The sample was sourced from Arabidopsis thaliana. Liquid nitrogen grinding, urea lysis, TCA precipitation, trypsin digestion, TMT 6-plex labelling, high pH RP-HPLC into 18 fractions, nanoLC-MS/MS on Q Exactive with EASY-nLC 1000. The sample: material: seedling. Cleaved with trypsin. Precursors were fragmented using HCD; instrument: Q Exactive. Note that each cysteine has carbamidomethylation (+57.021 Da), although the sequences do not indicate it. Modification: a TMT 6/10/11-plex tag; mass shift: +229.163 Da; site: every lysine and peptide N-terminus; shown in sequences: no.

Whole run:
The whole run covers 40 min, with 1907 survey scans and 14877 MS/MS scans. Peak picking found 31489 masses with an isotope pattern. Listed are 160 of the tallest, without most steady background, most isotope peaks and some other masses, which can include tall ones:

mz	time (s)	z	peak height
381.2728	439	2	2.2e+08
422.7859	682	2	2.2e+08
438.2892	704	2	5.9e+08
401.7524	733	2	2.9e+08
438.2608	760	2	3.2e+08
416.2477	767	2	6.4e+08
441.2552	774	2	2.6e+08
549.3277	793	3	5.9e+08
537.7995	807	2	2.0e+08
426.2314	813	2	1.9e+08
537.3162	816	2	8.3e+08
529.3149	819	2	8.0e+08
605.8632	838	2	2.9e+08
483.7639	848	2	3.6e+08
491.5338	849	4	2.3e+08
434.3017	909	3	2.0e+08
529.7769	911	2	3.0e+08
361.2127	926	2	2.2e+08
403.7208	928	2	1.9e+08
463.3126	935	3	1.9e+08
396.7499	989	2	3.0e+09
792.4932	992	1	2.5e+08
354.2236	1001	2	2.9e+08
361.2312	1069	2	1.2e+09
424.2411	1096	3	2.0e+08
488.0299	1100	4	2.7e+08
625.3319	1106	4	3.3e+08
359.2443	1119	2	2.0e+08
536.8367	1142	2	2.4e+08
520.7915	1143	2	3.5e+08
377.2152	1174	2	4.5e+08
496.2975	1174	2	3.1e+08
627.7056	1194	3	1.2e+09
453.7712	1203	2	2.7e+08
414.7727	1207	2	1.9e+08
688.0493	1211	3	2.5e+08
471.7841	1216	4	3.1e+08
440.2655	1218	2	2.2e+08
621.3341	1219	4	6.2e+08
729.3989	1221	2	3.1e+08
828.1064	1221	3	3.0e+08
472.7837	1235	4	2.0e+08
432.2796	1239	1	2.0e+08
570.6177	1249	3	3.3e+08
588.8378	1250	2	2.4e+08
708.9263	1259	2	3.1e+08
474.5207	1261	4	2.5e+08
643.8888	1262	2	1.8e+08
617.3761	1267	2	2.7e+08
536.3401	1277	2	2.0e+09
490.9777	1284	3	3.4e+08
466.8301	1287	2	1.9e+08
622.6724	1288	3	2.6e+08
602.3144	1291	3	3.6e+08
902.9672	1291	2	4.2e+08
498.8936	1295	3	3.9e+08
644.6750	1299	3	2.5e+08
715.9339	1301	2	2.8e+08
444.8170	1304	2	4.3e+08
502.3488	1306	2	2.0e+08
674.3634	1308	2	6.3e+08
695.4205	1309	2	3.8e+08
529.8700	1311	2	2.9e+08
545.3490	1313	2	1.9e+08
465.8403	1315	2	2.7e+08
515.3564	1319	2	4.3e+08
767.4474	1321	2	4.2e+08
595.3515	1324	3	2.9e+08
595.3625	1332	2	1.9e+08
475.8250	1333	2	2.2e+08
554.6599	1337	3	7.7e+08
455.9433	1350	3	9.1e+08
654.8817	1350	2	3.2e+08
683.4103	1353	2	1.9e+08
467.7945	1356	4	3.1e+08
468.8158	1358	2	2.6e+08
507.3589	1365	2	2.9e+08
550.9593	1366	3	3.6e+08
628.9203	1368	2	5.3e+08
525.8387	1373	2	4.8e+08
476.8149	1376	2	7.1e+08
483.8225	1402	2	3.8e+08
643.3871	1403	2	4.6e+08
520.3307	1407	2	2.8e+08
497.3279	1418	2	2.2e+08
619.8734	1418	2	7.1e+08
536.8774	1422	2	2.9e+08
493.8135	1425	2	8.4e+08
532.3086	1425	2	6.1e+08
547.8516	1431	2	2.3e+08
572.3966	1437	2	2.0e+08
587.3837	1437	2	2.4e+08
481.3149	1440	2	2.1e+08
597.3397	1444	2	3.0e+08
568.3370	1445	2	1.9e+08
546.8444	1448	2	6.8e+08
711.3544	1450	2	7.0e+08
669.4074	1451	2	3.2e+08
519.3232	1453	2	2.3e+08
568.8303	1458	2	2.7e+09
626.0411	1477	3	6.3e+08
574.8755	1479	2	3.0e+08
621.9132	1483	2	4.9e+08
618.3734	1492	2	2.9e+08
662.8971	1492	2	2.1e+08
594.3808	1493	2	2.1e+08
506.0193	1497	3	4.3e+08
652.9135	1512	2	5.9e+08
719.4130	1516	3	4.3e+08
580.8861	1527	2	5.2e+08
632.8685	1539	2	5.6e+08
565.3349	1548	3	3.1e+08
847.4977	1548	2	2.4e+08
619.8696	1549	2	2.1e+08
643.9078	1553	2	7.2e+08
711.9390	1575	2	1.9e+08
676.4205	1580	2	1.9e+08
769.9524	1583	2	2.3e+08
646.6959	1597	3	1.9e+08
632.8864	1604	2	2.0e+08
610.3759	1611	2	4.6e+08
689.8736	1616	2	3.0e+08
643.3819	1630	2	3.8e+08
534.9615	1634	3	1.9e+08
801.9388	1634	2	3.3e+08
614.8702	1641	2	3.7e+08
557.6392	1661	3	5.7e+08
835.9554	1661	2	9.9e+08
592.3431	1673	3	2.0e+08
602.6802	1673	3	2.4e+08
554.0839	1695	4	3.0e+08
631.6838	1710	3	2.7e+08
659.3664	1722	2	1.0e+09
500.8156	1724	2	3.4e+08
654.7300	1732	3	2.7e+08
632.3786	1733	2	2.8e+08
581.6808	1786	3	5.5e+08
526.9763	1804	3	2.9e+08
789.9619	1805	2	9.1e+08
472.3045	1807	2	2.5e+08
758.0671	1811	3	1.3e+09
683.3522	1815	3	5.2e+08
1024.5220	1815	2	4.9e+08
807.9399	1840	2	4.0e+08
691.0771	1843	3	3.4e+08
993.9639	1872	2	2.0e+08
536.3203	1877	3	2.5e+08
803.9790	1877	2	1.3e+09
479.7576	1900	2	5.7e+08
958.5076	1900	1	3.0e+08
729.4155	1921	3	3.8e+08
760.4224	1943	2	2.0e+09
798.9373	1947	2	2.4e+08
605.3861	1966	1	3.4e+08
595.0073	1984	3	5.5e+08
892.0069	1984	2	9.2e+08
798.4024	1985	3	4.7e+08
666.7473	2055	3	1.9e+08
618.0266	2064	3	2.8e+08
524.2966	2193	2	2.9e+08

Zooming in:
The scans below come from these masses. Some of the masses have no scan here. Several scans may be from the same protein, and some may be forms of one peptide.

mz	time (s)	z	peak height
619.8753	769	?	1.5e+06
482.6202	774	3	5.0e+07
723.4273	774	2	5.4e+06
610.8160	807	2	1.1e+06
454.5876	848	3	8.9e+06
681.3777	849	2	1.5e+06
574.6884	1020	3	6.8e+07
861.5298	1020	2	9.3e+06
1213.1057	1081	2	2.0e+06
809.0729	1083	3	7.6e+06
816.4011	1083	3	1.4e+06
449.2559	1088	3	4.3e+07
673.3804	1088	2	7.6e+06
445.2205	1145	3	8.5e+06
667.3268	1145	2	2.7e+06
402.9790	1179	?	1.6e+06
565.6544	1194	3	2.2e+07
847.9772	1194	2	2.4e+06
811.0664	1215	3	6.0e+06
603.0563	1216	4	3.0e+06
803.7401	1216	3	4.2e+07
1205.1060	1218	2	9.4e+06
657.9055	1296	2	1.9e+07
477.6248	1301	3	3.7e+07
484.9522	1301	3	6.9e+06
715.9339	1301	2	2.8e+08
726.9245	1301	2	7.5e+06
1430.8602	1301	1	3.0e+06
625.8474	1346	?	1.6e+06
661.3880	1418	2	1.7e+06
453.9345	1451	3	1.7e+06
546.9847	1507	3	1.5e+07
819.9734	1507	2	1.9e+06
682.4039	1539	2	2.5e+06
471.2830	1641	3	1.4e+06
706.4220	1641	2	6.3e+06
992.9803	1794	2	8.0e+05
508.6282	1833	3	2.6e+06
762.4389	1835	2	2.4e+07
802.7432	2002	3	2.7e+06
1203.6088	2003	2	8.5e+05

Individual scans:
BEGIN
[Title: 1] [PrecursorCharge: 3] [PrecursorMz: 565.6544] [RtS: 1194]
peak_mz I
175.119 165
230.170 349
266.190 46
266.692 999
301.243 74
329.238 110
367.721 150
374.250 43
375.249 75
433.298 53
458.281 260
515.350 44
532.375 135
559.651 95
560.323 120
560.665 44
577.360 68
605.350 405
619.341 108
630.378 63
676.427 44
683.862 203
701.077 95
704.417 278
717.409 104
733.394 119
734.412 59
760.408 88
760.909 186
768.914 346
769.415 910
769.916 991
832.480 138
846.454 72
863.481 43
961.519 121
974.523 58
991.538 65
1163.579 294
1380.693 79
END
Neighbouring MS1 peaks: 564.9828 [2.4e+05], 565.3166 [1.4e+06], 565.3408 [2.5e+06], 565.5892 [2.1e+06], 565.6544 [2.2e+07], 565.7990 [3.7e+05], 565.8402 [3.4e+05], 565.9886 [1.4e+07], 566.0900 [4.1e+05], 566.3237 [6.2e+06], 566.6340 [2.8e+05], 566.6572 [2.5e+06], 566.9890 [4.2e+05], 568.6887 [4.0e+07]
Fragment assignments: 175.119 y1; 230.170 whole tag; 266.692 y2^2; 301.243 a1; 329.238 b1; 367.721 y4^2; 458.281 b2; 515.350 y2-NH3; 532.375 y2; 559.651 p-H2O^3; 560.323 int SDK; 577.360 a3; 605.350 b3; 619.341 y8^2; 630.378 y3-NH3; 676.427 a4; 683.862 y9^2; 704.417 b4; 717.409 y4-NH3; 832.480 b5; 846.454 y5-NH3; 863.481 y5; 961.519 b6; 991.538 y6; 1163.579 b8
Match: VEFVQESDKR 99%
Protein: DEAD-box ATP-dependent RNA helicase 11 (RH11, Q8LA13)

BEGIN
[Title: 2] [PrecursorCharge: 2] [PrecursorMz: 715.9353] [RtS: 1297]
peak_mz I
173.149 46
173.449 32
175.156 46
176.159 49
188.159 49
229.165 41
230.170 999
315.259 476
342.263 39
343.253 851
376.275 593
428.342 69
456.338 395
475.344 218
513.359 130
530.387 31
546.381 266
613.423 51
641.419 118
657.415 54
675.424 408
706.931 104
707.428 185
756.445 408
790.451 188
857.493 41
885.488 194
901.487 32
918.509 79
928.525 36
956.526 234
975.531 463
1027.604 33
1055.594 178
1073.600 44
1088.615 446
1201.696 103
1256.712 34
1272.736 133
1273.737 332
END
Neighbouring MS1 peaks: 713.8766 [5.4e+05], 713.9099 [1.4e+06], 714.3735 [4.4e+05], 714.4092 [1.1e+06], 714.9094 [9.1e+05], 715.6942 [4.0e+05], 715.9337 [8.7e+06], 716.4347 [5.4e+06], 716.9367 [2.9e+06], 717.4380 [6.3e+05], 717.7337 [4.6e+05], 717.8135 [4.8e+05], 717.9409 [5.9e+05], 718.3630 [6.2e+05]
Fragment assignments: 230.170 whole tag; 315.259 a1; 343.253 b1; 376.275 y1; 428.342 a2; 456.338 b2; 475.344 y2; 513.359 b3; 546.381 y3; 613.423 a4; 641.419 b4; 657.415 y4-H2O; 675.424 y4; 706.931 p-H2O^2; 707.428 p-NH3^2; 756.445 b5; 790.451 y5; 857.493 a6; 885.488 b6; 901.487 y6-NH3; 918.509 y6; 928.525 a7; 956.526 b7; 975.531 y7; 1027.604 a8; 1055.594 b8; 1088.615 y8
Match: IIGQDEAVK 99%
Protein: Chaperone protein ClpC1, chloroplastic (CLPC1, Q9FI56)

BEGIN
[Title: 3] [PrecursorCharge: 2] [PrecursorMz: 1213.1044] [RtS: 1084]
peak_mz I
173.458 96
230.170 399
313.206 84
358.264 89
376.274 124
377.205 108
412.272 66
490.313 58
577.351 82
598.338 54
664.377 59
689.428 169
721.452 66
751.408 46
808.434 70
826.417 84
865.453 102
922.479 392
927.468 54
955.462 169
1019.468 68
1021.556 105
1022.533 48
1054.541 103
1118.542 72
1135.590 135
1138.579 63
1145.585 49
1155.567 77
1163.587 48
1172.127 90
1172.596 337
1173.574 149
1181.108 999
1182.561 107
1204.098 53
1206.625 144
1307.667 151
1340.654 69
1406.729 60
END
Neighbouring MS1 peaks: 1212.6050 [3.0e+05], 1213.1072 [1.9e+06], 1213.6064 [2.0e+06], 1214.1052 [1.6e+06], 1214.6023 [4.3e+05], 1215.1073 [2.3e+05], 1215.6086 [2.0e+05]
Fragment assignments: 230.170 whole tag; 358.264 y1-H2O; 376.274 y1; 377.205 b1; 412.272 b2-CH4SO; 490.313 y2; 577.351 y3; 598.338 b4-CH4SO; 664.377 y4; 751.408 y5; 808.434 y6; 865.453 y7; 922.479 y8; 955.462 b7-CH4SO; 1019.468 b7; 1021.556 y9; 1054.541 b8-CH4SO; 1118.542 b8; 1135.590 y10; 1181.108 p-CH4SO^2; 1204.098 p-H2O^2; 1206.625 y11; 1307.667 y12; 1340.654 b11-CH4SO; 1406.729 y13
Match: M(+15.99)VGENNEVTANVGGGSSSNK 99%
Protein: Chaperone protein ClpC1, chloroplastic (CLPC1, Q9FI56)

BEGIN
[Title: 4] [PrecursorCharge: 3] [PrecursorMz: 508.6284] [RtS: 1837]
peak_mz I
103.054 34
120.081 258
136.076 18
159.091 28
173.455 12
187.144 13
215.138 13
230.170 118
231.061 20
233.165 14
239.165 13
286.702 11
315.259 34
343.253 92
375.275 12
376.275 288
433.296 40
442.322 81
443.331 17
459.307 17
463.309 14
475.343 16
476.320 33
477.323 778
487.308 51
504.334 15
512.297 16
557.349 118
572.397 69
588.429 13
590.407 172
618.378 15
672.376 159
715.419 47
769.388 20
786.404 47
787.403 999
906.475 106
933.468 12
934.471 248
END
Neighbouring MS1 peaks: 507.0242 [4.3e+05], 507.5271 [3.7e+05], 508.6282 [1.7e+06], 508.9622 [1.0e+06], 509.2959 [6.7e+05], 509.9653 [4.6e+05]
Fragment assignments: 120.081 immonium F; 187.144 int LT-CO; 215.138 int LT; 230.170 whole tag; 231.061 int DD; 239.165 y2^2; 286.702 y3-H2O^2; 315.259 a1; 343.253 b1; 376.275 y1; 442.322 b2; 459.307 y2-H2O; 477.323 y2; 557.349 b3; 572.397 y3-H2O; 590.407 y3; 672.376 b4; 769.388 b5-H2O; 787.403 b5; 906.475 a6; 934.471 b6
Match: LVDDDFLTK 99%
Protein: Uncharacterized protein T7N22.8 (T7N22.8, Q9C719)

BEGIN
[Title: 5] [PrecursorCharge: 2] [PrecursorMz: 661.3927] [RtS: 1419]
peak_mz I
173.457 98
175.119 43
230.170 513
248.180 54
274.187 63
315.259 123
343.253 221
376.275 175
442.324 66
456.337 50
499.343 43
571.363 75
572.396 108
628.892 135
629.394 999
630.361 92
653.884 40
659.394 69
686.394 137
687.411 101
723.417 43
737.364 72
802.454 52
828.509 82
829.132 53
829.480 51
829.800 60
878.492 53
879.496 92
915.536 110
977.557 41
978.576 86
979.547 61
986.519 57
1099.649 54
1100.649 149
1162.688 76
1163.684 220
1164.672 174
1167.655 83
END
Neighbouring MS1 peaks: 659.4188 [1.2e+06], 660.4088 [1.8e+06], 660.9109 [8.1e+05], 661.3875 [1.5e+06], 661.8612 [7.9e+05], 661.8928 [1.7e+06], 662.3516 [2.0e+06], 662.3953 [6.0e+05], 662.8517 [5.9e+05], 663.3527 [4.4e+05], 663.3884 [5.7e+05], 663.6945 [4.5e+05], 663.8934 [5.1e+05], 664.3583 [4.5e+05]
Fragment assignments: 230.170 whole tag; 315.259 a1; 343.253 b1; 376.275 y1; 456.337 b2; 571.363 b3; 572.396 y3-CH4SO; 629.394 p-CH4SO^2; 686.394 b4; 802.454 y5-CH4SO; 915.536 y6-CH4SO; 979.547 y6
Match: IIDDM(+15.99)IK 70%
Protein: Peptide deformylase 1A, chloroplastic/mitochondrial (PDF1A, Q9FV53), if the peptide is right

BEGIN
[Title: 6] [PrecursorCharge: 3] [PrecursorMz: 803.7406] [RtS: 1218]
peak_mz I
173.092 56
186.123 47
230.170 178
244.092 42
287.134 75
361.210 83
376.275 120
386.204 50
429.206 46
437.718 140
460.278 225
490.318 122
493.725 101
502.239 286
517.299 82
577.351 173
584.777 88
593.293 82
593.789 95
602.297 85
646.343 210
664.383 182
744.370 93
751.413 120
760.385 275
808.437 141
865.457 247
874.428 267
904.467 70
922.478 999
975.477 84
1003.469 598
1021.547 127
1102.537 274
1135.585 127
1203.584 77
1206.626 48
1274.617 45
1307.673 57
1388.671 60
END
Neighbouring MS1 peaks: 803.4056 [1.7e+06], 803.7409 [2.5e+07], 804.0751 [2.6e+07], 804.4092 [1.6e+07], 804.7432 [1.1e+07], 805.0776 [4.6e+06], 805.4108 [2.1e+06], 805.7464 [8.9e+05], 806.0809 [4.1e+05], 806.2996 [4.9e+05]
Relative to scan 3, the neutral mass is about 15.99 Da lighter. Recurring here: scan 3's y5, y6, y7, y8, y9, y10, y11 and y12. Shifted by that mass: that scan's b1 to 361.210, b7 to 1003.469, b8 to 1102.537.
Fragment assignments: 173.092 int TA; 230.170 whole tag; 244.092 int EN; 287.134 int TAN; 361.210 b1; 376.275 y1; 386.204 int VTAN; 460.278 b2; 490.318 y2; 517.299 b3; 577.351 y3; 646.343 b4; 664.383 y4; 751.413 y5; 760.385 b5; 808.437 y6; 865.457 y7; 874.428 b6; 904.467 y8-H2O; 922.478 y8; 975.477 y18^2; 1003.469 b7; 1021.547 y9; 1102.537 b8; 1135.585 y10; 1203.584 b9; 1206.626 y11; 1274.617 b10; 1307.673 y12; 1388.671 b11
Match: MVGENNEVTANVGGGSSSNK 99%
Protein: Chaperone protein ClpC1, chloroplastic (CLPC1, Q9FI56)

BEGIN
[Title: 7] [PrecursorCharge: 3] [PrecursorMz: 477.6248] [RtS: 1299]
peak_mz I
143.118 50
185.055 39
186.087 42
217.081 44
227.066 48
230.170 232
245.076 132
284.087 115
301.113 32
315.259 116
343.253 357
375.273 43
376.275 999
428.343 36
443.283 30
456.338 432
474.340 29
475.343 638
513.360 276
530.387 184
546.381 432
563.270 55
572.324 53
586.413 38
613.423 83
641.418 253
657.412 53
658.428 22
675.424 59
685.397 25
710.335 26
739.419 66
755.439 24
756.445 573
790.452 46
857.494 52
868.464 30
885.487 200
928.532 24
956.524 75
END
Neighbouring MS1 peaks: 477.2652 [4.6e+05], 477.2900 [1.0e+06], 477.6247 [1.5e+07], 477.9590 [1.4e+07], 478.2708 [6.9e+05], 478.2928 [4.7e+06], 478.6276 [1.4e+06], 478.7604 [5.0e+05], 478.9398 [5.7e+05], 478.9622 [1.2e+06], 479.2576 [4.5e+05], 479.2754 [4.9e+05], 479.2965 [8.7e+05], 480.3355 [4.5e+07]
Same neutral mass as scan 2, in a different charge state and at about the same time. The peaks in common include scan 2's b5, b6, b7, y1, y2, y3, y4 and y5.
Fragment assignments: 186.087 int GQ; 217.081 int DE-CO; 227.066 int DE-H2O; 230.170 whole tag; 245.076 int DE; 301.113 int GQD; 315.259 a1; 343.253 b1; 376.275 y1; 428.343 a2; 456.338 b2; 475.343 y2; 513.360 b3; 546.381 y3; 613.423 a4; 641.418 b4; 657.412 y4-H2O; 675.424 y4; 739.419 b5-NH3; 756.445 b5; 790.452 y5; 857.494 a6; 868.464 b6-NH3; 885.487 b6; 928.532 a7; 956.524 b7
Match: IIGQDEAVK 99%
Protein: Chaperone protein ClpC1, chloroplastic (CLPC1, Q9FI56)

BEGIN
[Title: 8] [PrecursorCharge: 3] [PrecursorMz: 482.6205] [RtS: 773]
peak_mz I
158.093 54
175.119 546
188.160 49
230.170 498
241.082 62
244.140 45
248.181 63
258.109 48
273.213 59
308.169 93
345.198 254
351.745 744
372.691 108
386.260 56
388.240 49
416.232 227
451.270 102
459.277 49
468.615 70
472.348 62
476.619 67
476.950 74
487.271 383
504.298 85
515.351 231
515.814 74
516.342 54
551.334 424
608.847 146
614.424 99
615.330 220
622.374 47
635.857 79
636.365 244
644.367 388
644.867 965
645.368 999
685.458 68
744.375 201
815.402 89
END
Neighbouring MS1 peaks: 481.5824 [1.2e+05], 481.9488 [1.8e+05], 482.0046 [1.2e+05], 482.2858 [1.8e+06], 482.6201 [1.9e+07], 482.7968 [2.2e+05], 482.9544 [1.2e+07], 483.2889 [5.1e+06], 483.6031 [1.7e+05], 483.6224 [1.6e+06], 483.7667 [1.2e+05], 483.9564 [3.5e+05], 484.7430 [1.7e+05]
Fragment assignments: 158.093 y1-NH3; 175.119 y1; 230.170 whole tag; 258.109 int QE; 345.198 b1; 351.745 y4^2; 388.240 a2; 416.232 b2; 459.277 a3; 476.619 p-H2O^3; 476.950 p-NH3^3; 487.271 b3; 515.351 y2-NH3; 515.814 y7^2; 551.334 y8^2; 614.424 y3-NH3; 615.330 b4; 636.365 b8^2; 685.458 y4-NH3; 744.375 b5; 815.402 b6
Match: DAAQEAVKR 99%
Protein: Large ribosomal subunit protein eL24y (RPL24B, P38666) (or a close relative)

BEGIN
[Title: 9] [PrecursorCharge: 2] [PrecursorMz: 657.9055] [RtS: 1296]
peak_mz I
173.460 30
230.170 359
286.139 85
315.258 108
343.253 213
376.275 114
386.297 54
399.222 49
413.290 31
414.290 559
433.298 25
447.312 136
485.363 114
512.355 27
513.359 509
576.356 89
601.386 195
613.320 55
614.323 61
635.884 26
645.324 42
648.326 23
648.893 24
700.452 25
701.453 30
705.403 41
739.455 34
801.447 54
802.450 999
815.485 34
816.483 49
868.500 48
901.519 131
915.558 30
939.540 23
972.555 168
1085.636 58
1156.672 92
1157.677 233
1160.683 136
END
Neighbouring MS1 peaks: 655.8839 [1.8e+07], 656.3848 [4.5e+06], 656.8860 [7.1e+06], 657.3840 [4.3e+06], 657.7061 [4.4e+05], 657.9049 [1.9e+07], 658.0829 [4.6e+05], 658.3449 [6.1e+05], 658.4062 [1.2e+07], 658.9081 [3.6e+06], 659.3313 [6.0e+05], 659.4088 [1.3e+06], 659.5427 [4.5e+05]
Fragment assignments: 230.170 whole tag; 315.258 a1; 343.253 b1; 376.275 y1; 386.297 a2; 414.290 b2; 447.312 y2; 485.363 a3; 513.359 b3; 576.356 y3; 648.893 p-H2O^2; 705.403 y4; 739.455 b5; 802.450 y5; 868.500 b6; 901.519 y6; 939.540 b7; 972.555 y7
Match: LAVPEEAK 99%
Protein: Leucine aminopeptidase (LKHA4, Q9FY49)

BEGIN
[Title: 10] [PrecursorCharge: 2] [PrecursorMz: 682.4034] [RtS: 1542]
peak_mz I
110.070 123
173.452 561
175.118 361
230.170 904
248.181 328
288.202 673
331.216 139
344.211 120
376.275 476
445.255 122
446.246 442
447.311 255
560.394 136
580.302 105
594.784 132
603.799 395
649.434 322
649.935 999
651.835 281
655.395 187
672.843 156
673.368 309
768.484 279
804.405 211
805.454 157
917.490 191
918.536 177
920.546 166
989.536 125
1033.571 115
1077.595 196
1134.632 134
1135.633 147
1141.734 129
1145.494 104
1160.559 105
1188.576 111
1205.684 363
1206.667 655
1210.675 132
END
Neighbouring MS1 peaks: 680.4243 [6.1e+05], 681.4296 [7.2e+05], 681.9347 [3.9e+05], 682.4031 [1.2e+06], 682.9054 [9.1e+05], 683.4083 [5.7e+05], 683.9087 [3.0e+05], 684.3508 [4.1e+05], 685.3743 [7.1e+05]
Fragment assignments: 230.170 whole tag; 331.216 b1; 376.275 y1; 446.246 b2; 447.311 y2; 560.394 y3; 673.368 b4; 804.405 b5; 917.490 b6
Match: TDLNMLAK 99%
Protein: Reticulon-like protein (AT9943_LOCUS9324, A0A7G2EH36)

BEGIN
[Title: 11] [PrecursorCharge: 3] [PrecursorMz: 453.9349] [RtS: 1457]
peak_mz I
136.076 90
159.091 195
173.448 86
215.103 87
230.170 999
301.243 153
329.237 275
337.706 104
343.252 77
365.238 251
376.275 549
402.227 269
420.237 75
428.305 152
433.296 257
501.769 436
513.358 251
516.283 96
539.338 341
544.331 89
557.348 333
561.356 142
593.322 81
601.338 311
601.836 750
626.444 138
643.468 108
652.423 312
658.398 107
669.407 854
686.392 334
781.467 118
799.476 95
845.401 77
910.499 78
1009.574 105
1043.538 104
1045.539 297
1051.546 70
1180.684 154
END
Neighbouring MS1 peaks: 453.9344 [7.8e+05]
Fragment assignments: none made
Match: not identified

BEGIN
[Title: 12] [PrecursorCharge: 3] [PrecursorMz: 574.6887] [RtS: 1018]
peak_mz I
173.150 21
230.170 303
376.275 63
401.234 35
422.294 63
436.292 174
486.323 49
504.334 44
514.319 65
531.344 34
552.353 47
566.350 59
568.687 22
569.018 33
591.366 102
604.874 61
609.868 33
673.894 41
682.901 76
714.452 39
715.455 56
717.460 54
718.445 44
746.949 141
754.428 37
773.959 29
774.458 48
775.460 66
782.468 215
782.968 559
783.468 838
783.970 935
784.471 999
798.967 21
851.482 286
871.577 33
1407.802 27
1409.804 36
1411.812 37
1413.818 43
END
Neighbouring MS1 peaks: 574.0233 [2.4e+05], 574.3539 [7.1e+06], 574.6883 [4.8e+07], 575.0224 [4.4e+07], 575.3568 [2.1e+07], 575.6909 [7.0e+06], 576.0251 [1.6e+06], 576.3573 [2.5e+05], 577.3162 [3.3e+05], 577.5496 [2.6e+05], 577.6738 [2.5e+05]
Fragment assignments: 230.170 whole tag; 376.275 y1; 401.234 b3; 436.292 b5^2; 486.323 y2-H2O; 504.334 y2; 514.319 b4; 566.350 b7^2; 568.687 p-H2O^3; 569.018 p-NH3^3; 591.366 y3; 604.874 y6^2; 609.868 b8^2; 673.894 b9^2; 754.428 y4; 851.482 y5; 871.577 b5
Match: GGGIKPYSQK 99%
Protein: Large ribosomal subunit protein uL4c (RPL4, O50061)

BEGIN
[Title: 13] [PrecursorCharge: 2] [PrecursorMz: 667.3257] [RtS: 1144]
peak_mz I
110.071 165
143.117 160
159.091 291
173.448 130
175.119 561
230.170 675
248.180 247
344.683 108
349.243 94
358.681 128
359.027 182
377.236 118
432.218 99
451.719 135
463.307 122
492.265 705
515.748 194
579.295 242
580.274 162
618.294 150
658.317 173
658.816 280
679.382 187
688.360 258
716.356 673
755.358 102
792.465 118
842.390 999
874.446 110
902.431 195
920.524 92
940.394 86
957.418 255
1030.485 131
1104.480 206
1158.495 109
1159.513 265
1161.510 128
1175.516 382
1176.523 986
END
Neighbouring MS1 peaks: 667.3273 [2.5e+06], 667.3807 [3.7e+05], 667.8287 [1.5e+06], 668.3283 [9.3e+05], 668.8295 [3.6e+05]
Fragment assignments: 110.071 immonium H; 159.091 immonium W; 175.119 y1; 230.170 whole tag; 349.243 a1; 358.681 b4^2; 377.236 b1; 432.218 y3; 451.719 b5^2; 492.265 b2; 515.748 b6^2; 579.295 b3; 580.274 b7^2; 618.294 y4; 658.317 p-H2O^2; 658.816 p-NH3^2; 688.360 a4; 716.356 b4; 755.358 y5; 842.390 y6; 902.431 b5; 940.394 y7-NH3; 957.418 y7; 1030.485 b6
Match: FDSHWQER 99%
Protein: Serrate RNA effector molecule (SE, Q9ZVD0)

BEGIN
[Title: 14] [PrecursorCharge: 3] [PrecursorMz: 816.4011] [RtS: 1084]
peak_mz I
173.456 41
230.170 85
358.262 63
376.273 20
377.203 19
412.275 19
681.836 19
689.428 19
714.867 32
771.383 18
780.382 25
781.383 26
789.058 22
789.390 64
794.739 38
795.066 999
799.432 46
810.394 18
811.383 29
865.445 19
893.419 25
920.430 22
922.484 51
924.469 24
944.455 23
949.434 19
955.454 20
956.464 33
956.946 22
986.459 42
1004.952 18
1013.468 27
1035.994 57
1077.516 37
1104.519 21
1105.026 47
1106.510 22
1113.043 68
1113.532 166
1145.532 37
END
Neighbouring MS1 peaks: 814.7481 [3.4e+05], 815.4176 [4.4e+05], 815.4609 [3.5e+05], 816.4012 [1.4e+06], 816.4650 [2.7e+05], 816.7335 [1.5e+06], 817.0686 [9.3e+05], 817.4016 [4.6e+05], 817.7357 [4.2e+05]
Fragment assignments: 230.170 whole tag; 358.262 y1-H2O; 376.273 y1; 377.203 b1; 412.275 b2-CH4SO; 795.066 p-CH4SO^3; 810.394 p-H2O^3; 865.445 y7; 893.419 y16^2; 922.484 y8; 949.434 y17-NH3^2; 986.459 y18^2; 1035.994 y19^2
Match: M(+15.99)VGENNEVTANVGGGSSSNK plus a sodium ion in place of a proton (+21.982 Da), site not determined 40%
Protein: Chaperone protein ClpC1, chloroplastic (CLPC1, Q9FI56), if the peptide is right

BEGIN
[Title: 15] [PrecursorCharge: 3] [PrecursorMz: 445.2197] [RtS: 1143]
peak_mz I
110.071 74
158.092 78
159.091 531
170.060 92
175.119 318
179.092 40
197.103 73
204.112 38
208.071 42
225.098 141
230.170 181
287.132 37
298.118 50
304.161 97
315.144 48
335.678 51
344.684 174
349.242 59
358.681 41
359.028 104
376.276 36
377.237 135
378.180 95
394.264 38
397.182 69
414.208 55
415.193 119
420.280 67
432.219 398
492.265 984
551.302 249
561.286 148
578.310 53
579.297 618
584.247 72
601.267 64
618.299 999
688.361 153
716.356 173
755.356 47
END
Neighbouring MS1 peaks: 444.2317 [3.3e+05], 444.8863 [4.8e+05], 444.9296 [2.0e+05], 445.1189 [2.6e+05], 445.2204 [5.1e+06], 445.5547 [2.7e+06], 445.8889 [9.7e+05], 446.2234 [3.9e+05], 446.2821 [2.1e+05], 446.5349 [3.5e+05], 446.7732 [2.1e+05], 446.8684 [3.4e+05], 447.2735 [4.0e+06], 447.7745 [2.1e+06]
Same neutral mass as scan 13, in a different charge state and at about the same time. Recurring here: that scan's b2, b3, b4, b4^2, y1, y3, y4 and y5.
Fragment assignments: 110.071 immonium H; 158.092 y1-NH3; 159.091 immonium W; 175.119 y1; 197.103 int SH-CO; 225.098 int SH; 230.170 whole tag; 287.132 y2-NH3; 304.161 y2; 315.144 int WQ; 349.242 a1; 358.681 b4^2; 377.237 b1; 378.180 y5^2; 414.208 y3-H2O; 415.193 y3-NH3; 432.219 y3; 492.265 b2; 551.302 a3; 561.286 b3-H2O; 579.297 b3; 601.267 y4-NH3; 618.299 y4; 688.361 a4; 716.356 b4; 755.356 y5
Match: FDSHWQER 99%
Protein: Serrate RNA effector molecule (SE, Q9ZVD0)

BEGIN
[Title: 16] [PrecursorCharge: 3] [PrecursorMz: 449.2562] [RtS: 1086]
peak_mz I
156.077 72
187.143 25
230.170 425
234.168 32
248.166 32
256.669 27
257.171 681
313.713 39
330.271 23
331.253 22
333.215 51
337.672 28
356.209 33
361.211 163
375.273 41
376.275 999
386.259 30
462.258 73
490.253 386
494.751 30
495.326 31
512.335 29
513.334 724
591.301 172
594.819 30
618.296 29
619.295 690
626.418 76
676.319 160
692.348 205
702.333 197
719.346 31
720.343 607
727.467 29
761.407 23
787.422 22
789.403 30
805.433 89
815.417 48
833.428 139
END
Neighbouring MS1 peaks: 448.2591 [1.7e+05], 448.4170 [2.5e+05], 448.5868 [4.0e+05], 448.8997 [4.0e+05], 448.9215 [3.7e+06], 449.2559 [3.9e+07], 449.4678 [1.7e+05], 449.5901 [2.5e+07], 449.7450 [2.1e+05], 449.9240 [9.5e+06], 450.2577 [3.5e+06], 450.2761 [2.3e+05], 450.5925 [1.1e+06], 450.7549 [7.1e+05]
Fragment assignments: 230.170 whole tag; 257.171 y2^2; 313.713 y3^2; 333.215 a1; 361.211 b1; 376.275 y1; 462.258 a2; 490.253 b2; 495.326 y2-H2O; 513.334 y2; 591.301 a3; 619.295 b3; 626.418 y3; 692.348 a4; 702.333 b4-H2O; 720.343 b4; 727.467 y4; 805.433 a5; 815.417 b5-H2O; 833.428 b5
Match: MEETLHK 99%
Protein: Chaperone protein ClpC1, chloroplastic (CLPC1, Q9FI56)

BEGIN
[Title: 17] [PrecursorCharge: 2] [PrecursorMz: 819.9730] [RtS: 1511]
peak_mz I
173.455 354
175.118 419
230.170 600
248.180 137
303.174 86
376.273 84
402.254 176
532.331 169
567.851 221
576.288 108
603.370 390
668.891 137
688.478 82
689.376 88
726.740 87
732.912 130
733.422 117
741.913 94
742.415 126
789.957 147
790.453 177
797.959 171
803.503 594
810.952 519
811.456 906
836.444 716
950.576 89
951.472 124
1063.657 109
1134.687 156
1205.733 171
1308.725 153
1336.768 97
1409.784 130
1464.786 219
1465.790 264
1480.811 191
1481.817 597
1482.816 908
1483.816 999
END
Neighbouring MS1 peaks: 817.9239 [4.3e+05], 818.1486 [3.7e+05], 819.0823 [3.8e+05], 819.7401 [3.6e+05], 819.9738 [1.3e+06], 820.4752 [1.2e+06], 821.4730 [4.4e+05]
Fragment assignments: 175.118 y1; 230.170 whole tag; 303.174 y2; 532.331 b5^2; 567.851 b6^2; 576.288 y5; 603.370 b7^2; 668.891 b8^2; 688.478 b2; 689.376 y6; 732.912 b9^2; 803.503 b3; 811.456 p-NH3^2; 836.444 y7; 950.576 b4; 951.472 y8; 1063.657 b5; 1134.687 b6; 1205.733 b7; 1308.725 y9; 1336.768 b8
Match: TKDFLAAMQR 99%
Protein: Large ribosomal subunit protein uL4c (RPL4, O50061)

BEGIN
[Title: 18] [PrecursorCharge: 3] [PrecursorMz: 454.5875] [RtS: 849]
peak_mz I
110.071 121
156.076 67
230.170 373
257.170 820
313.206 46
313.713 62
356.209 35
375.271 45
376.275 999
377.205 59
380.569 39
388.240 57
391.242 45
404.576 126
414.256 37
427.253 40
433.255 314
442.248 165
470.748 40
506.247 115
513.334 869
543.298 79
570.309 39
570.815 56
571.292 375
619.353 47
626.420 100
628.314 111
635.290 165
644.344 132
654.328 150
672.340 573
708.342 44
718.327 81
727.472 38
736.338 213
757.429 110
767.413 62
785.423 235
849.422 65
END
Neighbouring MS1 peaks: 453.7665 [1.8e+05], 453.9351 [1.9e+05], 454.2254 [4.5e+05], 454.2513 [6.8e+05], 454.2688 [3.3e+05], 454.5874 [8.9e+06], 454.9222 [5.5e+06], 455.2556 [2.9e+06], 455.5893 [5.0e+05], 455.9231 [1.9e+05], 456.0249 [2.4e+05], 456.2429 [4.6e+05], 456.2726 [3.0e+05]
Against scan 16, the neutral mass is about 15.99 Da heavier. Recurring here: that scan's y1, y2, y2^2, y3, y3^2 and y4. Shifted by that mass: that scan's b1 to 377.205, b2 to 506.247, b3 to 635.290, b4 to 736.338, b5 to 849.422.
Fragment assignments: 110.071 immonium H; 230.170 whole tag; 257.170 y2^2; 313.713 y3^2; 376.275 y1; 377.205 b1; 433.255 p-CH4SO^3; 442.248 b2-CH4SO; 506.247 b2; 513.334 y2; 571.292 b3-CH4SO; 626.420 y3; 635.290 b3; 672.340 b4-CH4SO; 708.342 a4; 718.327 b4-H2O; 727.472 y4; 736.338 b4; 785.423 b5-CH4SO; 849.422 b5
Match: M(+15.99)EETLHK 99%
Protein: Chaperone protein ClpC1, chloroplastic (CLPC1, Q9FI56)

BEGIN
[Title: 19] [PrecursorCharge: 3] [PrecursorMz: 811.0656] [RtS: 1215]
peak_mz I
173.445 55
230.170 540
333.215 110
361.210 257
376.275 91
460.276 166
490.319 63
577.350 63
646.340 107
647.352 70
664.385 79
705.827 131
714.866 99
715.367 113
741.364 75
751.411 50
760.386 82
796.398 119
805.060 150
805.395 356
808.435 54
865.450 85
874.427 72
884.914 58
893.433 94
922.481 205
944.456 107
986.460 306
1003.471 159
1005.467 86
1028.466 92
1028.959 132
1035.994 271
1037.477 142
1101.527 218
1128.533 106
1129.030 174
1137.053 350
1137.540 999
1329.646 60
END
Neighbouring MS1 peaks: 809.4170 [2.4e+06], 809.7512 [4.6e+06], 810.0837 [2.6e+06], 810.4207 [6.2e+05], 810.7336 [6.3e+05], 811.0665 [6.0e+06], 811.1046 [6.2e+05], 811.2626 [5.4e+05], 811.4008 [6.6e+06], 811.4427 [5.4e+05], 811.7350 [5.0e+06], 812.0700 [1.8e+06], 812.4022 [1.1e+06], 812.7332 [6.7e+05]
Fragment assignments: none made
Match: no peptide assigned

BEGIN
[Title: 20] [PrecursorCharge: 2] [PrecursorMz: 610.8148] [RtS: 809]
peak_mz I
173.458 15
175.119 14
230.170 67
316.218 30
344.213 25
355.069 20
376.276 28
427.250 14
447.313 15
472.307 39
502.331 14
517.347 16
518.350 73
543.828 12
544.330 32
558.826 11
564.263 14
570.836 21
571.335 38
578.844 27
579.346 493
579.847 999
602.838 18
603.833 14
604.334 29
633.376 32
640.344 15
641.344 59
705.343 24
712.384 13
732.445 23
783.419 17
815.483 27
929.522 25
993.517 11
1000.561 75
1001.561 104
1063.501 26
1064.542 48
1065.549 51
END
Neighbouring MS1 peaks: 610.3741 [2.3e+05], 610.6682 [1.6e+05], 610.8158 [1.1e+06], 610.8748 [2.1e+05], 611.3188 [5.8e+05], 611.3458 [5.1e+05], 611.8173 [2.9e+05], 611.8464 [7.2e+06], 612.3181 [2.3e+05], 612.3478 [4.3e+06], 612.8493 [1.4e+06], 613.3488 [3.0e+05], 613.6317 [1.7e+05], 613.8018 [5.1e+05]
Fragment assignments: 175.119 y1; 230.170 whole tag; 564.263 b3; 640.344 y6-NH3
Match: SSCPLANSR 90%
Protein: Protein MAK16 homolog (At1g23280, F4I4Q1)

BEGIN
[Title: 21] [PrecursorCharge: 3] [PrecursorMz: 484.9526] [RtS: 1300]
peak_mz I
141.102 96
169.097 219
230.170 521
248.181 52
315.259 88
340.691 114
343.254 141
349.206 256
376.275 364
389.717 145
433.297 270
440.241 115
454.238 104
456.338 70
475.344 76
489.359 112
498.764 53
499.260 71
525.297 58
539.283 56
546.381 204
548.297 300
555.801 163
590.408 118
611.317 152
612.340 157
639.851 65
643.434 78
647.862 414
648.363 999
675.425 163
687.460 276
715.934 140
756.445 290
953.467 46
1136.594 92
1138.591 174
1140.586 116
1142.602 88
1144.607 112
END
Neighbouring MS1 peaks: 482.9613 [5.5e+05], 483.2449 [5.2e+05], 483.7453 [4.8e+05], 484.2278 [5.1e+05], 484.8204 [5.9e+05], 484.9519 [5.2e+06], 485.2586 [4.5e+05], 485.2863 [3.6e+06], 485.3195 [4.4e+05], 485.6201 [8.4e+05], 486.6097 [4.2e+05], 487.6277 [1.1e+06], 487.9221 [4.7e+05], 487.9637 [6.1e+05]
Relative to scan 2, the neutral mass is about 21.98 Da heavier. The peaks in common include that scan's b1, b2, b5, y1, y2 and y3.
Fragment assignments: 230.170 whole tag; 315.259 a1; 340.691 y4-NH3^2; 343.254 b1; 349.206 y4^2; 376.275 y1; 456.338 b2; 475.344 y2; 499.260 y7^2; 546.381 y3; 555.801 y8^2; 756.445 b5
Match: IIGQDEAVK, carrying a sodium ion in place of a proton (+21.982 Da) at an undetermined site 90%
Protein: Chaperone protein ClpC1, chloroplastic (CLPC1, Q9FI56)

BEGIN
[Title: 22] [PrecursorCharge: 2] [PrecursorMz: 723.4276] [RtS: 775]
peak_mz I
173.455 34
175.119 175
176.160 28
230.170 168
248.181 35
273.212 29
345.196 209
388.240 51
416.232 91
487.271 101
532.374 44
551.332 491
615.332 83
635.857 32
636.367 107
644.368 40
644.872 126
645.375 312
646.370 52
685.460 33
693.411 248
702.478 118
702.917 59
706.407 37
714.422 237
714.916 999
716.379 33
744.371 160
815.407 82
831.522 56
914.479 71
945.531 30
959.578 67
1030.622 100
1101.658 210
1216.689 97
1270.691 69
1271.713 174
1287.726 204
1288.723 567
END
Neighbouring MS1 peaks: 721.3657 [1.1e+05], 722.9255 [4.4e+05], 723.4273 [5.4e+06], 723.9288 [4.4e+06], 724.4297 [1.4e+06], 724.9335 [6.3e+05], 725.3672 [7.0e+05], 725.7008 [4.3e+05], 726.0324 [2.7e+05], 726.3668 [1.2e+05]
The same neutral mass as scan 8, in a different charge state and at about the same time. Shared peaks include that scan's b2, b3, b4, b5, b6, b8^2, y1 and y8^2.
Fragment assignments: 175.119 y1; 230.170 whole tag; 345.196 b1; 388.240 a2; 416.232 b2; 487.271 b3; 532.374 y2; 551.332 y8^2; 615.332 b4; 636.367 b8^2; 685.460 y4-NH3; 702.478 y4; 714.422 p-H2O^2; 714.916 p-NH3^2; 716.379 a5; 744.371 b5; 815.407 b6; 831.522 y5; 914.479 b7; 959.578 y6; 1030.622 y7; 1101.658 y8; 1271.713 b8
Match: DAAQEAVKR 99%
Protein: Large ribosomal subunit protein eL24y (RPL24B, P38666) (or a close relative)

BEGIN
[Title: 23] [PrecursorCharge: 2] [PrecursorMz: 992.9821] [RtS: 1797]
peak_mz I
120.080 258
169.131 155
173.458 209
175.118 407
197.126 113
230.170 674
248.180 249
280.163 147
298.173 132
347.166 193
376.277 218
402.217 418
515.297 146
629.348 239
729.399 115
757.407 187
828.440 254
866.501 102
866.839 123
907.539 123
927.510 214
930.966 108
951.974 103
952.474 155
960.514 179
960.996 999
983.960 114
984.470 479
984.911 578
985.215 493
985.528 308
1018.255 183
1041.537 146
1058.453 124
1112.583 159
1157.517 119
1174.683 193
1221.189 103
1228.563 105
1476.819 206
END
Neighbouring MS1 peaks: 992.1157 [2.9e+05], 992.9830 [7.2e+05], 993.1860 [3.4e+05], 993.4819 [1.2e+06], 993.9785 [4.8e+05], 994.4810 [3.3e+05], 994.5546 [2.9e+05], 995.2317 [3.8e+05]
Fragment assignments: 120.080 immonium F; 175.118 y1; 230.170 whole tag; 347.166 y3; 402.217 b2; 515.297 b3; 629.348 b4; 757.407 b5; 828.440 b6; 927.510 b7; 983.960 p-H2O^2; 984.470 p-NH3^2; 1041.537 b8; 1058.453 y9; 1112.583 b9; 1157.517 y10; 1228.563 y11
Match: GDLNQAVNAYFSEGDR 99%
Protein: Plant UBX domain-containing protein 8 (PUX8, F4JPR7)

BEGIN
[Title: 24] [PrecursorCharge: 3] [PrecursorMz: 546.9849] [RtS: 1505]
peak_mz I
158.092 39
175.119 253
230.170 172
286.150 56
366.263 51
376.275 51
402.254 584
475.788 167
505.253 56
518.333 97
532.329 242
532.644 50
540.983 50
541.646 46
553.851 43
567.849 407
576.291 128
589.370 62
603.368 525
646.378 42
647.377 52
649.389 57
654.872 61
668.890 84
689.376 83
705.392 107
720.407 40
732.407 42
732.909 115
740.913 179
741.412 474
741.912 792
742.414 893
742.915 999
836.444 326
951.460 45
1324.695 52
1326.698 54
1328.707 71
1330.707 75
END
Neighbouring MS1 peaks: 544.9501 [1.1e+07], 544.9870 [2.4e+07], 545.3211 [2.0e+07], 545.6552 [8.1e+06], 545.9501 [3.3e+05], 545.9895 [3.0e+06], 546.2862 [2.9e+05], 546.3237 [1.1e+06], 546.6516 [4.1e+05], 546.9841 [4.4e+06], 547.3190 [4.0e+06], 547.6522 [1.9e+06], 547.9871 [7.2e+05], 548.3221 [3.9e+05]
The same neutral mass as scan 17, in a different charge state and at about the same time. Recurring here: that scan's b6^2, b7^2, b8^2, b9^2, y1, y5, y6 and y7.
Fragment assignments: 158.092 y1-NH3; 175.119 y1; 230.170 whole tag; 286.150 y2-NH3; 402.254 b3^2; 475.788 b4^2; 505.253 y4; 532.329 b5^2; 540.983 p-H2O^3; 567.849 b6^2; 576.291 y5; 603.368 b7^2; 654.872 y9^2; 668.890 b8^2; 689.376 y6; 732.909 b9^2; 836.444 y7
Match: TKDFLAAMQR 99%
Protein: Large ribosomal subunit protein uL4c (RPL4, O50061)

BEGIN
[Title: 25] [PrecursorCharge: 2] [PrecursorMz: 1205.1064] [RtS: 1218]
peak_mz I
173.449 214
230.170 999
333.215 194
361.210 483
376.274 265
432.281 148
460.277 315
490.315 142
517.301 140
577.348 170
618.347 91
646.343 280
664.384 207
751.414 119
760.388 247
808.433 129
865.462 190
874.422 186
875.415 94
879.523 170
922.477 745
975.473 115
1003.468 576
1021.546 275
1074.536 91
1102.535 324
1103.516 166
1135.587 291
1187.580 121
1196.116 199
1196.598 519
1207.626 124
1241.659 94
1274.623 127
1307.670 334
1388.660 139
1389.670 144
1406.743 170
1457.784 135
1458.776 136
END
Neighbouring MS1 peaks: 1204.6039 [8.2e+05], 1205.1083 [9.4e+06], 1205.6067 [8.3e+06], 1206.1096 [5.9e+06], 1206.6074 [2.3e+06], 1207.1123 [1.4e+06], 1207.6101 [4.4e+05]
The same neutral mass as scan 6, at another charge and at about the same time. Shared peaks include scan 6's y5, y6, y7, y8, y9, y10, y12 and y18^2.
Fragment assignments: 230.170 whole tag; 333.215 a1; 361.210 b1; 376.274 y1; 432.281 a2; 460.277 b2; 490.315 y2; 517.301 b3; 577.348 y3; 618.347 a4; 646.343 b4; 664.384 y4; 751.414 y5; 760.388 b5; 808.433 y6; 865.462 y7; 874.422 b6; 922.477 y8; 975.473 y18^2; 1003.468 b7; 1021.546 y9; 1074.536 a8; 1102.535 b8; 1135.587 y10; 1196.598 p-NH3^2; 1274.623 b10; 1307.670 y12; 1388.660 b11; 1389.670 b11 M+1; 1406.743 y13
Match: MVGENNEVTANVGGGSSSNK 99%
Protein: Chaperone protein ClpC1, chloroplastic (CLPC1, Q9FI56)

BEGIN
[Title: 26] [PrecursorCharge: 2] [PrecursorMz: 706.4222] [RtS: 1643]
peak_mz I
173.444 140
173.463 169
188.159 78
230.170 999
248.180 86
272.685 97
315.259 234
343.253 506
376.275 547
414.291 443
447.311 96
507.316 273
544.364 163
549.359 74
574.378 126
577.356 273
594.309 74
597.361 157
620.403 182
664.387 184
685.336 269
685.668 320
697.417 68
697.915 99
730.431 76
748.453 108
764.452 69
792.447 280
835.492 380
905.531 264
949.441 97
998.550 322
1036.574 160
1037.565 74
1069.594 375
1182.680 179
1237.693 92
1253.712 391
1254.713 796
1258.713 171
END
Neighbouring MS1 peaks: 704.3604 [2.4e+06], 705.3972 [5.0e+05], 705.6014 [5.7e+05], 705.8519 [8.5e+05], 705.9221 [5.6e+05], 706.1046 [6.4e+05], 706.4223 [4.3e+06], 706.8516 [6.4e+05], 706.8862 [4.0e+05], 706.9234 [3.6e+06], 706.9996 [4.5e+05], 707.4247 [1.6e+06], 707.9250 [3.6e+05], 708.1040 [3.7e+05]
Fragment assignments: 230.170 whole tag; 315.259 a1; 343.253 b1; 376.275 y1; 414.291 b2; 507.316 y2; 549.359 a3; 577.356 b3; 620.403 y3; 664.387 b4; 697.417 p-H2O^2; 697.915 p-NH3^2; 748.453 y4; 764.452 a5; 792.447 b5; 835.492 y5; 905.531 b6; 998.550 y6; 1036.574 b7; 1069.594 y7
Match: LAYSQLMK 99%
Protein: Catalytic/ hydrolase (At2g35440, Q682E0)

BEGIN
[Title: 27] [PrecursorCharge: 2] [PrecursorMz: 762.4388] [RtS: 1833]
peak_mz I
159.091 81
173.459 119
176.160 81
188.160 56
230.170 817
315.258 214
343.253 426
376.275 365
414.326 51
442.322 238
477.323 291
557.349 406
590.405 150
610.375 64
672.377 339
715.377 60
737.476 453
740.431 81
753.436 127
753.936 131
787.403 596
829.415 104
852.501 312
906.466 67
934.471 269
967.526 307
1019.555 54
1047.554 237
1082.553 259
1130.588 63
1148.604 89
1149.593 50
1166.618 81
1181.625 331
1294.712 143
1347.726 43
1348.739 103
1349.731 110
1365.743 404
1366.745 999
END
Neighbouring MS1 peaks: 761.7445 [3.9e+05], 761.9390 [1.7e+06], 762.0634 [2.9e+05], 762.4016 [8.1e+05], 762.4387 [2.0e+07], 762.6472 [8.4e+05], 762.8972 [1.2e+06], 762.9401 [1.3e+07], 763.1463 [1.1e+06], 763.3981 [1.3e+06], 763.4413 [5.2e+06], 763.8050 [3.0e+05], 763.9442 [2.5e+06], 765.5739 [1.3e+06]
The same neutral mass as scan 4, in a different charge state and at about the same time. Shared peaks include that scan's b2, b3, b4, b5, b6, y1, y2 and y3.
Fragment assignments: 230.170 whole tag; 315.258 a1; 343.253 b1; 376.275 y1; 414.326 a2; 442.322 b2; 477.323 y2; 557.349 b3; 590.405 y3; 672.377 b4; 737.476 y4; 753.436 p-H2O^2; 753.936 p-H2O^2 M+1; 787.403 b5; 852.501 y5; 934.471 b6; 967.526 y6; 1019.555 a7; 1047.554 b7; 1082.553 y7; 1130.588 b8-H2O; 1148.604 b8; 1181.625 y8
Match: LVDDDFLTK 99%
Protein: Uncharacterized protein T7N22.8 (T7N22.8, Q9C719)

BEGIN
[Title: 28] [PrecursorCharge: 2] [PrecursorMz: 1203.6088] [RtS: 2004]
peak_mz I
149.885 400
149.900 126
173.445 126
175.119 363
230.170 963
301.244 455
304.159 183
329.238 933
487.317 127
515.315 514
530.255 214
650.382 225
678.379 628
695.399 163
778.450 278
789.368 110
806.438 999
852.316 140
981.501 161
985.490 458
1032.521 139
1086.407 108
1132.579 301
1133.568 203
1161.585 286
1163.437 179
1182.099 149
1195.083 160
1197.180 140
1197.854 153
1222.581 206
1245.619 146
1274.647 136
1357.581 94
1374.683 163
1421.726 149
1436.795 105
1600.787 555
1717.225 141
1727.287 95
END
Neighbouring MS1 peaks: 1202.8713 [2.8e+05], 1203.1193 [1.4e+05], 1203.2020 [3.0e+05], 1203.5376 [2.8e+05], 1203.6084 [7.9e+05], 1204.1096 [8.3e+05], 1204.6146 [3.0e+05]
Fragment assignments: 175.119 y1; 230.170 whole tag; 301.244 a1; 304.159 y2; 329.238 b1; 487.317 a2; 515.315 b2; 530.255 y4; 650.382 a3; 678.379 b3; 789.368 y7; 806.438 b4; 985.490 y9; 1032.521 b6; 1132.579 y10; 1161.585 b7; 1195.083 p-NH3^2; 1274.647 b8; 1374.683 y12; 1421.726 b9; 1600.787 y14
Match: VWYQPEEIFPVTGTPEER 99%
Protein: Phosphorylase superfamily protein (At4g28940, F4JM51)

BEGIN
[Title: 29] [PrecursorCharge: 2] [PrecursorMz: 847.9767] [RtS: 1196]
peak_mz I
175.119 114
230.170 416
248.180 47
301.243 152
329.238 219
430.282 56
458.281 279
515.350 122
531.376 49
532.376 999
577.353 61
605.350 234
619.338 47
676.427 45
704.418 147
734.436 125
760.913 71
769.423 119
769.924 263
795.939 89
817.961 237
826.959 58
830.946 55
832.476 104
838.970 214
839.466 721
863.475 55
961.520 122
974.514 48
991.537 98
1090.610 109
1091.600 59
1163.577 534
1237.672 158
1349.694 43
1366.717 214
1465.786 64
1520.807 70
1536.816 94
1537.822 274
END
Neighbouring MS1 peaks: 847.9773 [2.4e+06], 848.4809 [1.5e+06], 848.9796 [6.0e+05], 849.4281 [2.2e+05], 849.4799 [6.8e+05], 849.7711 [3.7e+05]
The same neutral mass as scan 1, in a different charge state and at about the same time. Shared peaks include scan 1's b5, b6, b8, y1, y2, y5, y6 and y8^2.
Fragment assignments: 175.119 y1; 230.170 whole tag; 301.243 a1; 329.238 b1; 430.282 a2; 458.281 b2; 515.350 y2-NH3; 532.376 y2; 577.353 a3; 605.350 b3; 619.338 y8^2; 676.427 a4; 704.418 b4; 734.436 y4; 832.476 b5; 838.970 p-H2O^2; 839.466 p-NH3^2; 863.475 y5; 961.520 b6; 974.514 y6-NH3; 991.537 y6; 1090.610 y7; 1163.577 b8; 1237.672 y8; 1349.694 y9-NH3; 1366.717 y9
Match: VEFVQESDKR 99%
Protein: DEAD-box ATP-dependent RNA helicase 11 (RH11, Q8LA13)

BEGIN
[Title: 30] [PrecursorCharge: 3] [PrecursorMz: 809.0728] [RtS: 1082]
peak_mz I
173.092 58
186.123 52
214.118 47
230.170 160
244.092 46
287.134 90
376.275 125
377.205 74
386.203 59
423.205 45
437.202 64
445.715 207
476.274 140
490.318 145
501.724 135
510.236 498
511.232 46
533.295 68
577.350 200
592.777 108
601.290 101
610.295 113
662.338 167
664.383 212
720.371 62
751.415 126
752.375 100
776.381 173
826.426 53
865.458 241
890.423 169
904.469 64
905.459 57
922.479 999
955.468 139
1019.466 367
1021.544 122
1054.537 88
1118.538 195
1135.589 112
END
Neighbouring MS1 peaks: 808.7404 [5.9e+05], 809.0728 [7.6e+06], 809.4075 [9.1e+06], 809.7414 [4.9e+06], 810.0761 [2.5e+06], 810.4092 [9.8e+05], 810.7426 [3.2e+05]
The same neutral mass as scan 3, in a different charge state and at about the same time. Shared peaks include scan 3's y2, y3, y4, y5, y7, y8, y9 and y10.
Fragment assignments: 173.092 int TA; 186.123 int NV-CO; 214.118 int NV; 230.170 whole tag; 244.092 int EN; 287.134 int TAN; 376.275 y1; 377.205 b1; 386.203 int VTAN; 476.274 b2; 490.318 y2; 533.295 b3; 577.350 y3; 662.338 b4; 664.383 y4; 751.415 y5; 776.381 b5; 826.426 b6-CH4SO; 865.458 y7; 890.423 b6; 904.469 y8-H2O; 905.459 y8-NH3; 922.479 y8; 955.468 b7-CH4SO; 1019.466 b7; 1021.544 y9; 1054.537 b8-CH4SO; 1118.538 b8; 1135.589 y10
Match: M(+15.99)VGENNEVTANVGGGSSSNK 99%
Protein: Chaperone protein ClpC1, chloroplastic (CLPC1, Q9FI56)

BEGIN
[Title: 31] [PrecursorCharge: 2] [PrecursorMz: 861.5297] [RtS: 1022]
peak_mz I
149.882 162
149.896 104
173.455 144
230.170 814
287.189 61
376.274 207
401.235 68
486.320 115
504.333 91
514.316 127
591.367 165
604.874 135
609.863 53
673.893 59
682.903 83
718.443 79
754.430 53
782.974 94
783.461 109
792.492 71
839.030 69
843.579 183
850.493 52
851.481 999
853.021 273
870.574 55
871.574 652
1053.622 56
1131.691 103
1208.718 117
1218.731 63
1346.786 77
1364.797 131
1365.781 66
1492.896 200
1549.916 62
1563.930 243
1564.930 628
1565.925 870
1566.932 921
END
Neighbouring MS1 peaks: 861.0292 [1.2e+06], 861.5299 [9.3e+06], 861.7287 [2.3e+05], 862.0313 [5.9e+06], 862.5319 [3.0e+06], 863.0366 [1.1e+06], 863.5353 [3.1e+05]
The same neutral mass as scan 12, in a different charge state and at about the same time. Shared peaks include that scan's b8^2, b9^2, y1, y2, y3, y4, y5 and y6^2.
Fragment assignments: 230.170 whole tag; 287.189 b1; 376.274 y1; 401.235 b3; 486.320 y2-H2O; 504.333 y2; 514.316 b4; 591.367 y3; 604.874 y6^2; 609.863 b8^2; 673.893 b9^2; 718.443 y9^2; 754.430 y4; 843.579 a5; 851.481 y5; 853.021 p-NH3^2; 871.574 b5; 1131.691 b7; 1208.718 y6; 1218.731 b8; 1346.786 b9
Match: GGGIKPYSQK 99%
Protein: Large ribosomal subunit protein uL4c (RPL4, O50061)

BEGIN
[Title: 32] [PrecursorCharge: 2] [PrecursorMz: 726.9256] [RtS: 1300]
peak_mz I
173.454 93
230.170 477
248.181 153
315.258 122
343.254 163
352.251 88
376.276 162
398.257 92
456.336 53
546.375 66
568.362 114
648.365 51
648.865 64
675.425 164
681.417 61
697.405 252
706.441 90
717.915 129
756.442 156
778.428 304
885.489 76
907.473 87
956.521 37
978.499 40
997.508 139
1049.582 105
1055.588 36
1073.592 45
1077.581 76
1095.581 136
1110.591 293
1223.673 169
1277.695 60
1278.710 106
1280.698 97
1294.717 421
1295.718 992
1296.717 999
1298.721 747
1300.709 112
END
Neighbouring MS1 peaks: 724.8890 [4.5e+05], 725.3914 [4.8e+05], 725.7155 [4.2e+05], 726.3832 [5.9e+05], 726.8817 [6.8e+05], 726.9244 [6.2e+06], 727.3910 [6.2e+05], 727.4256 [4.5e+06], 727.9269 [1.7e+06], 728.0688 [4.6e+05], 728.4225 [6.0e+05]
The same neutral mass as scan 21, in a different charge state and at about the same time. A modification may sit on another residue here, which would move the fragments between the two sites. Recurring here: scan 21's b1, b2, y1 and y3.
Fragment assignments: 230.170 whole tag; 315.258 a1; 343.254 b1; 376.276 y1; 456.336 b2; 546.375 y3; 675.425 y4; 717.915 p-H2O^2; 778.428 b5; 907.473 b6; 978.499 b7; 997.508 y7; 1049.582 a8; 1077.581 b8; 1110.591 y8
Match: IIGQDEAVK + a sodium ion in place of a proton (+21.982 Da) (site open) 90%
Protein: Chaperone protein ClpC1, chloroplastic (CLPC1, Q9FI56)

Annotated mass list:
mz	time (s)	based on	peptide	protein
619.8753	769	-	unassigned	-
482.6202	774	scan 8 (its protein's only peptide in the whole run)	DAAQEAVKR	RPL24B (or a close relative) (rests on one peptide)
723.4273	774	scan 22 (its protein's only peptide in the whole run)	DAAQEAVKR	RPL24B (or a close relative) (rests on one peptide)
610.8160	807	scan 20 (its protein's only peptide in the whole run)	SSCPLANSR	Protein MAK16 homolog (F4I4Q1) (rests on one peptide)
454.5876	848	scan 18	M(+15.99)EETLHK	CLPC1
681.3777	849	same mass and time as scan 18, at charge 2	M(+15.99)EETLHK	CLPC1
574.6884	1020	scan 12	GGGIKPYSQK	RPL4
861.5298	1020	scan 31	GGGIKPYSQK	RPL4
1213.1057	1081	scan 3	M(+15.99)VGENNEVTANVGGGSSSNK	CLPC1
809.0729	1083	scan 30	M(+15.99)VGENNEVTANVGGGSSSNK	CLPC1
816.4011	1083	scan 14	M(+15.99)VGENNEVTANVGGGSSSNK, carrying a sodium ion in place of a proton (+21.982 Da) at an undetermined site (only a guess)	CLPC1, if the peptide is right
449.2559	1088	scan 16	MEETLHK	CLPC1
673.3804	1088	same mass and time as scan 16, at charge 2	MEETLHK	CLPC1
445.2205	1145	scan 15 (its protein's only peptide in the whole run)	FDSHWQER	SE (rests on one peptide)
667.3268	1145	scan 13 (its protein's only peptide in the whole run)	FDSHWQER	SE (rests on one peptide)
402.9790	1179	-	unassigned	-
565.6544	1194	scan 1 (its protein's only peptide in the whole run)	VEFVQESDKR	RH11 (rests on one peptide)
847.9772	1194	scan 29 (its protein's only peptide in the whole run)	VEFVQESDKR	RH11 (rests on one peptide)
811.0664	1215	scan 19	unassigned	-
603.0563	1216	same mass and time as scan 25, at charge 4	MVGENNEVTANVGGGSSSNK	CLPC1
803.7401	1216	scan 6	MVGENNEVTANVGGGSSSNK	CLPC1
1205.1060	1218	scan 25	MVGENNEVTANVGGGSSSNK	CLPC1
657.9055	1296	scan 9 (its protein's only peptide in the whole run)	LAVPEEAK	LKHA4 (rests on one peptide)
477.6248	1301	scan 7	IIGQDEAVK	CLPC1
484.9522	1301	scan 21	IIGQDEAVK plus a sodium ion in place of a proton (+21.982 Da), site not determined	CLPC1
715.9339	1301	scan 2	IIGQDEAVK	CLPC1
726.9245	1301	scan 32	IIGQDEAVK with a sodium ion in place of a proton (+21.982 Da); the site is not settled	CLPC1
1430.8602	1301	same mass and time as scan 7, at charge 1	IIGQDEAVK	CLPC1
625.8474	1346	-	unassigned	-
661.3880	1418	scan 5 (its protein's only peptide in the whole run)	IIDDM(+15.99)IK (uncertain)	PDF1A, if the peptide is right (rests on one peptide)
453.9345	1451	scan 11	unassigned	-
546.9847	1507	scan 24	TKDFLAAMQR	RPL4
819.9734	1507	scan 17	TKDFLAAMQR	RPL4
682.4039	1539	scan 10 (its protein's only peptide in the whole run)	TDLNMLAK	Reticulon-like protein (A0A7G2EH36) (rests on one peptide)
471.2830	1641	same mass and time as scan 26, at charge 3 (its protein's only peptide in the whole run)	LAYSQLMK	Catalytic/ hydrolase (Q682E0) (rests on one peptide)
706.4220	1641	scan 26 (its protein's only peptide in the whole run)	LAYSQLMK	Catalytic/ hydrolase (Q682E0) (rests on one peptide)
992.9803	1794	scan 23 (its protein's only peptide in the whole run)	GDLNQAVNAYFSEGDR	PUX8 (rests on one peptide)
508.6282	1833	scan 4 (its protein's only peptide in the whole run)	LVDDDFLTK	T7N22.8 (rests on one peptide)
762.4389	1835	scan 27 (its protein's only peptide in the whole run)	LVDDDFLTK	T7N22.8 (rests on one peptide)
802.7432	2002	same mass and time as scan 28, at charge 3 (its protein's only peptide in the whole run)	VWYQPEEIFPVTGTPEER	Phosphorylase superfamily protein (F4JM51) (rests on one peptide)
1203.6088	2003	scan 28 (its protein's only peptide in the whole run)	VWYQPEEIFPVTGTPEER	Phosphorylase superfamily protein (F4JM51) (rests on one peptide)

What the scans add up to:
- Scans 2, 3, 6, 7, 16, 18, 21, 25, 30 and 32: 3 peptides of Chaperone protein ClpC1, chloroplastic (CLPC1, Q9FI56). These scans cover residues 234-253, 602-608 and 610-618 of its 929 residues. Scan 14 may belong here too.
- Scans 12, 17, 24 and 31: 2 peptides of Large ribosomal subunit protein uL4c (RPL4, O50061). These scans cover residues 109-118 and 189-198 of its 282 residues.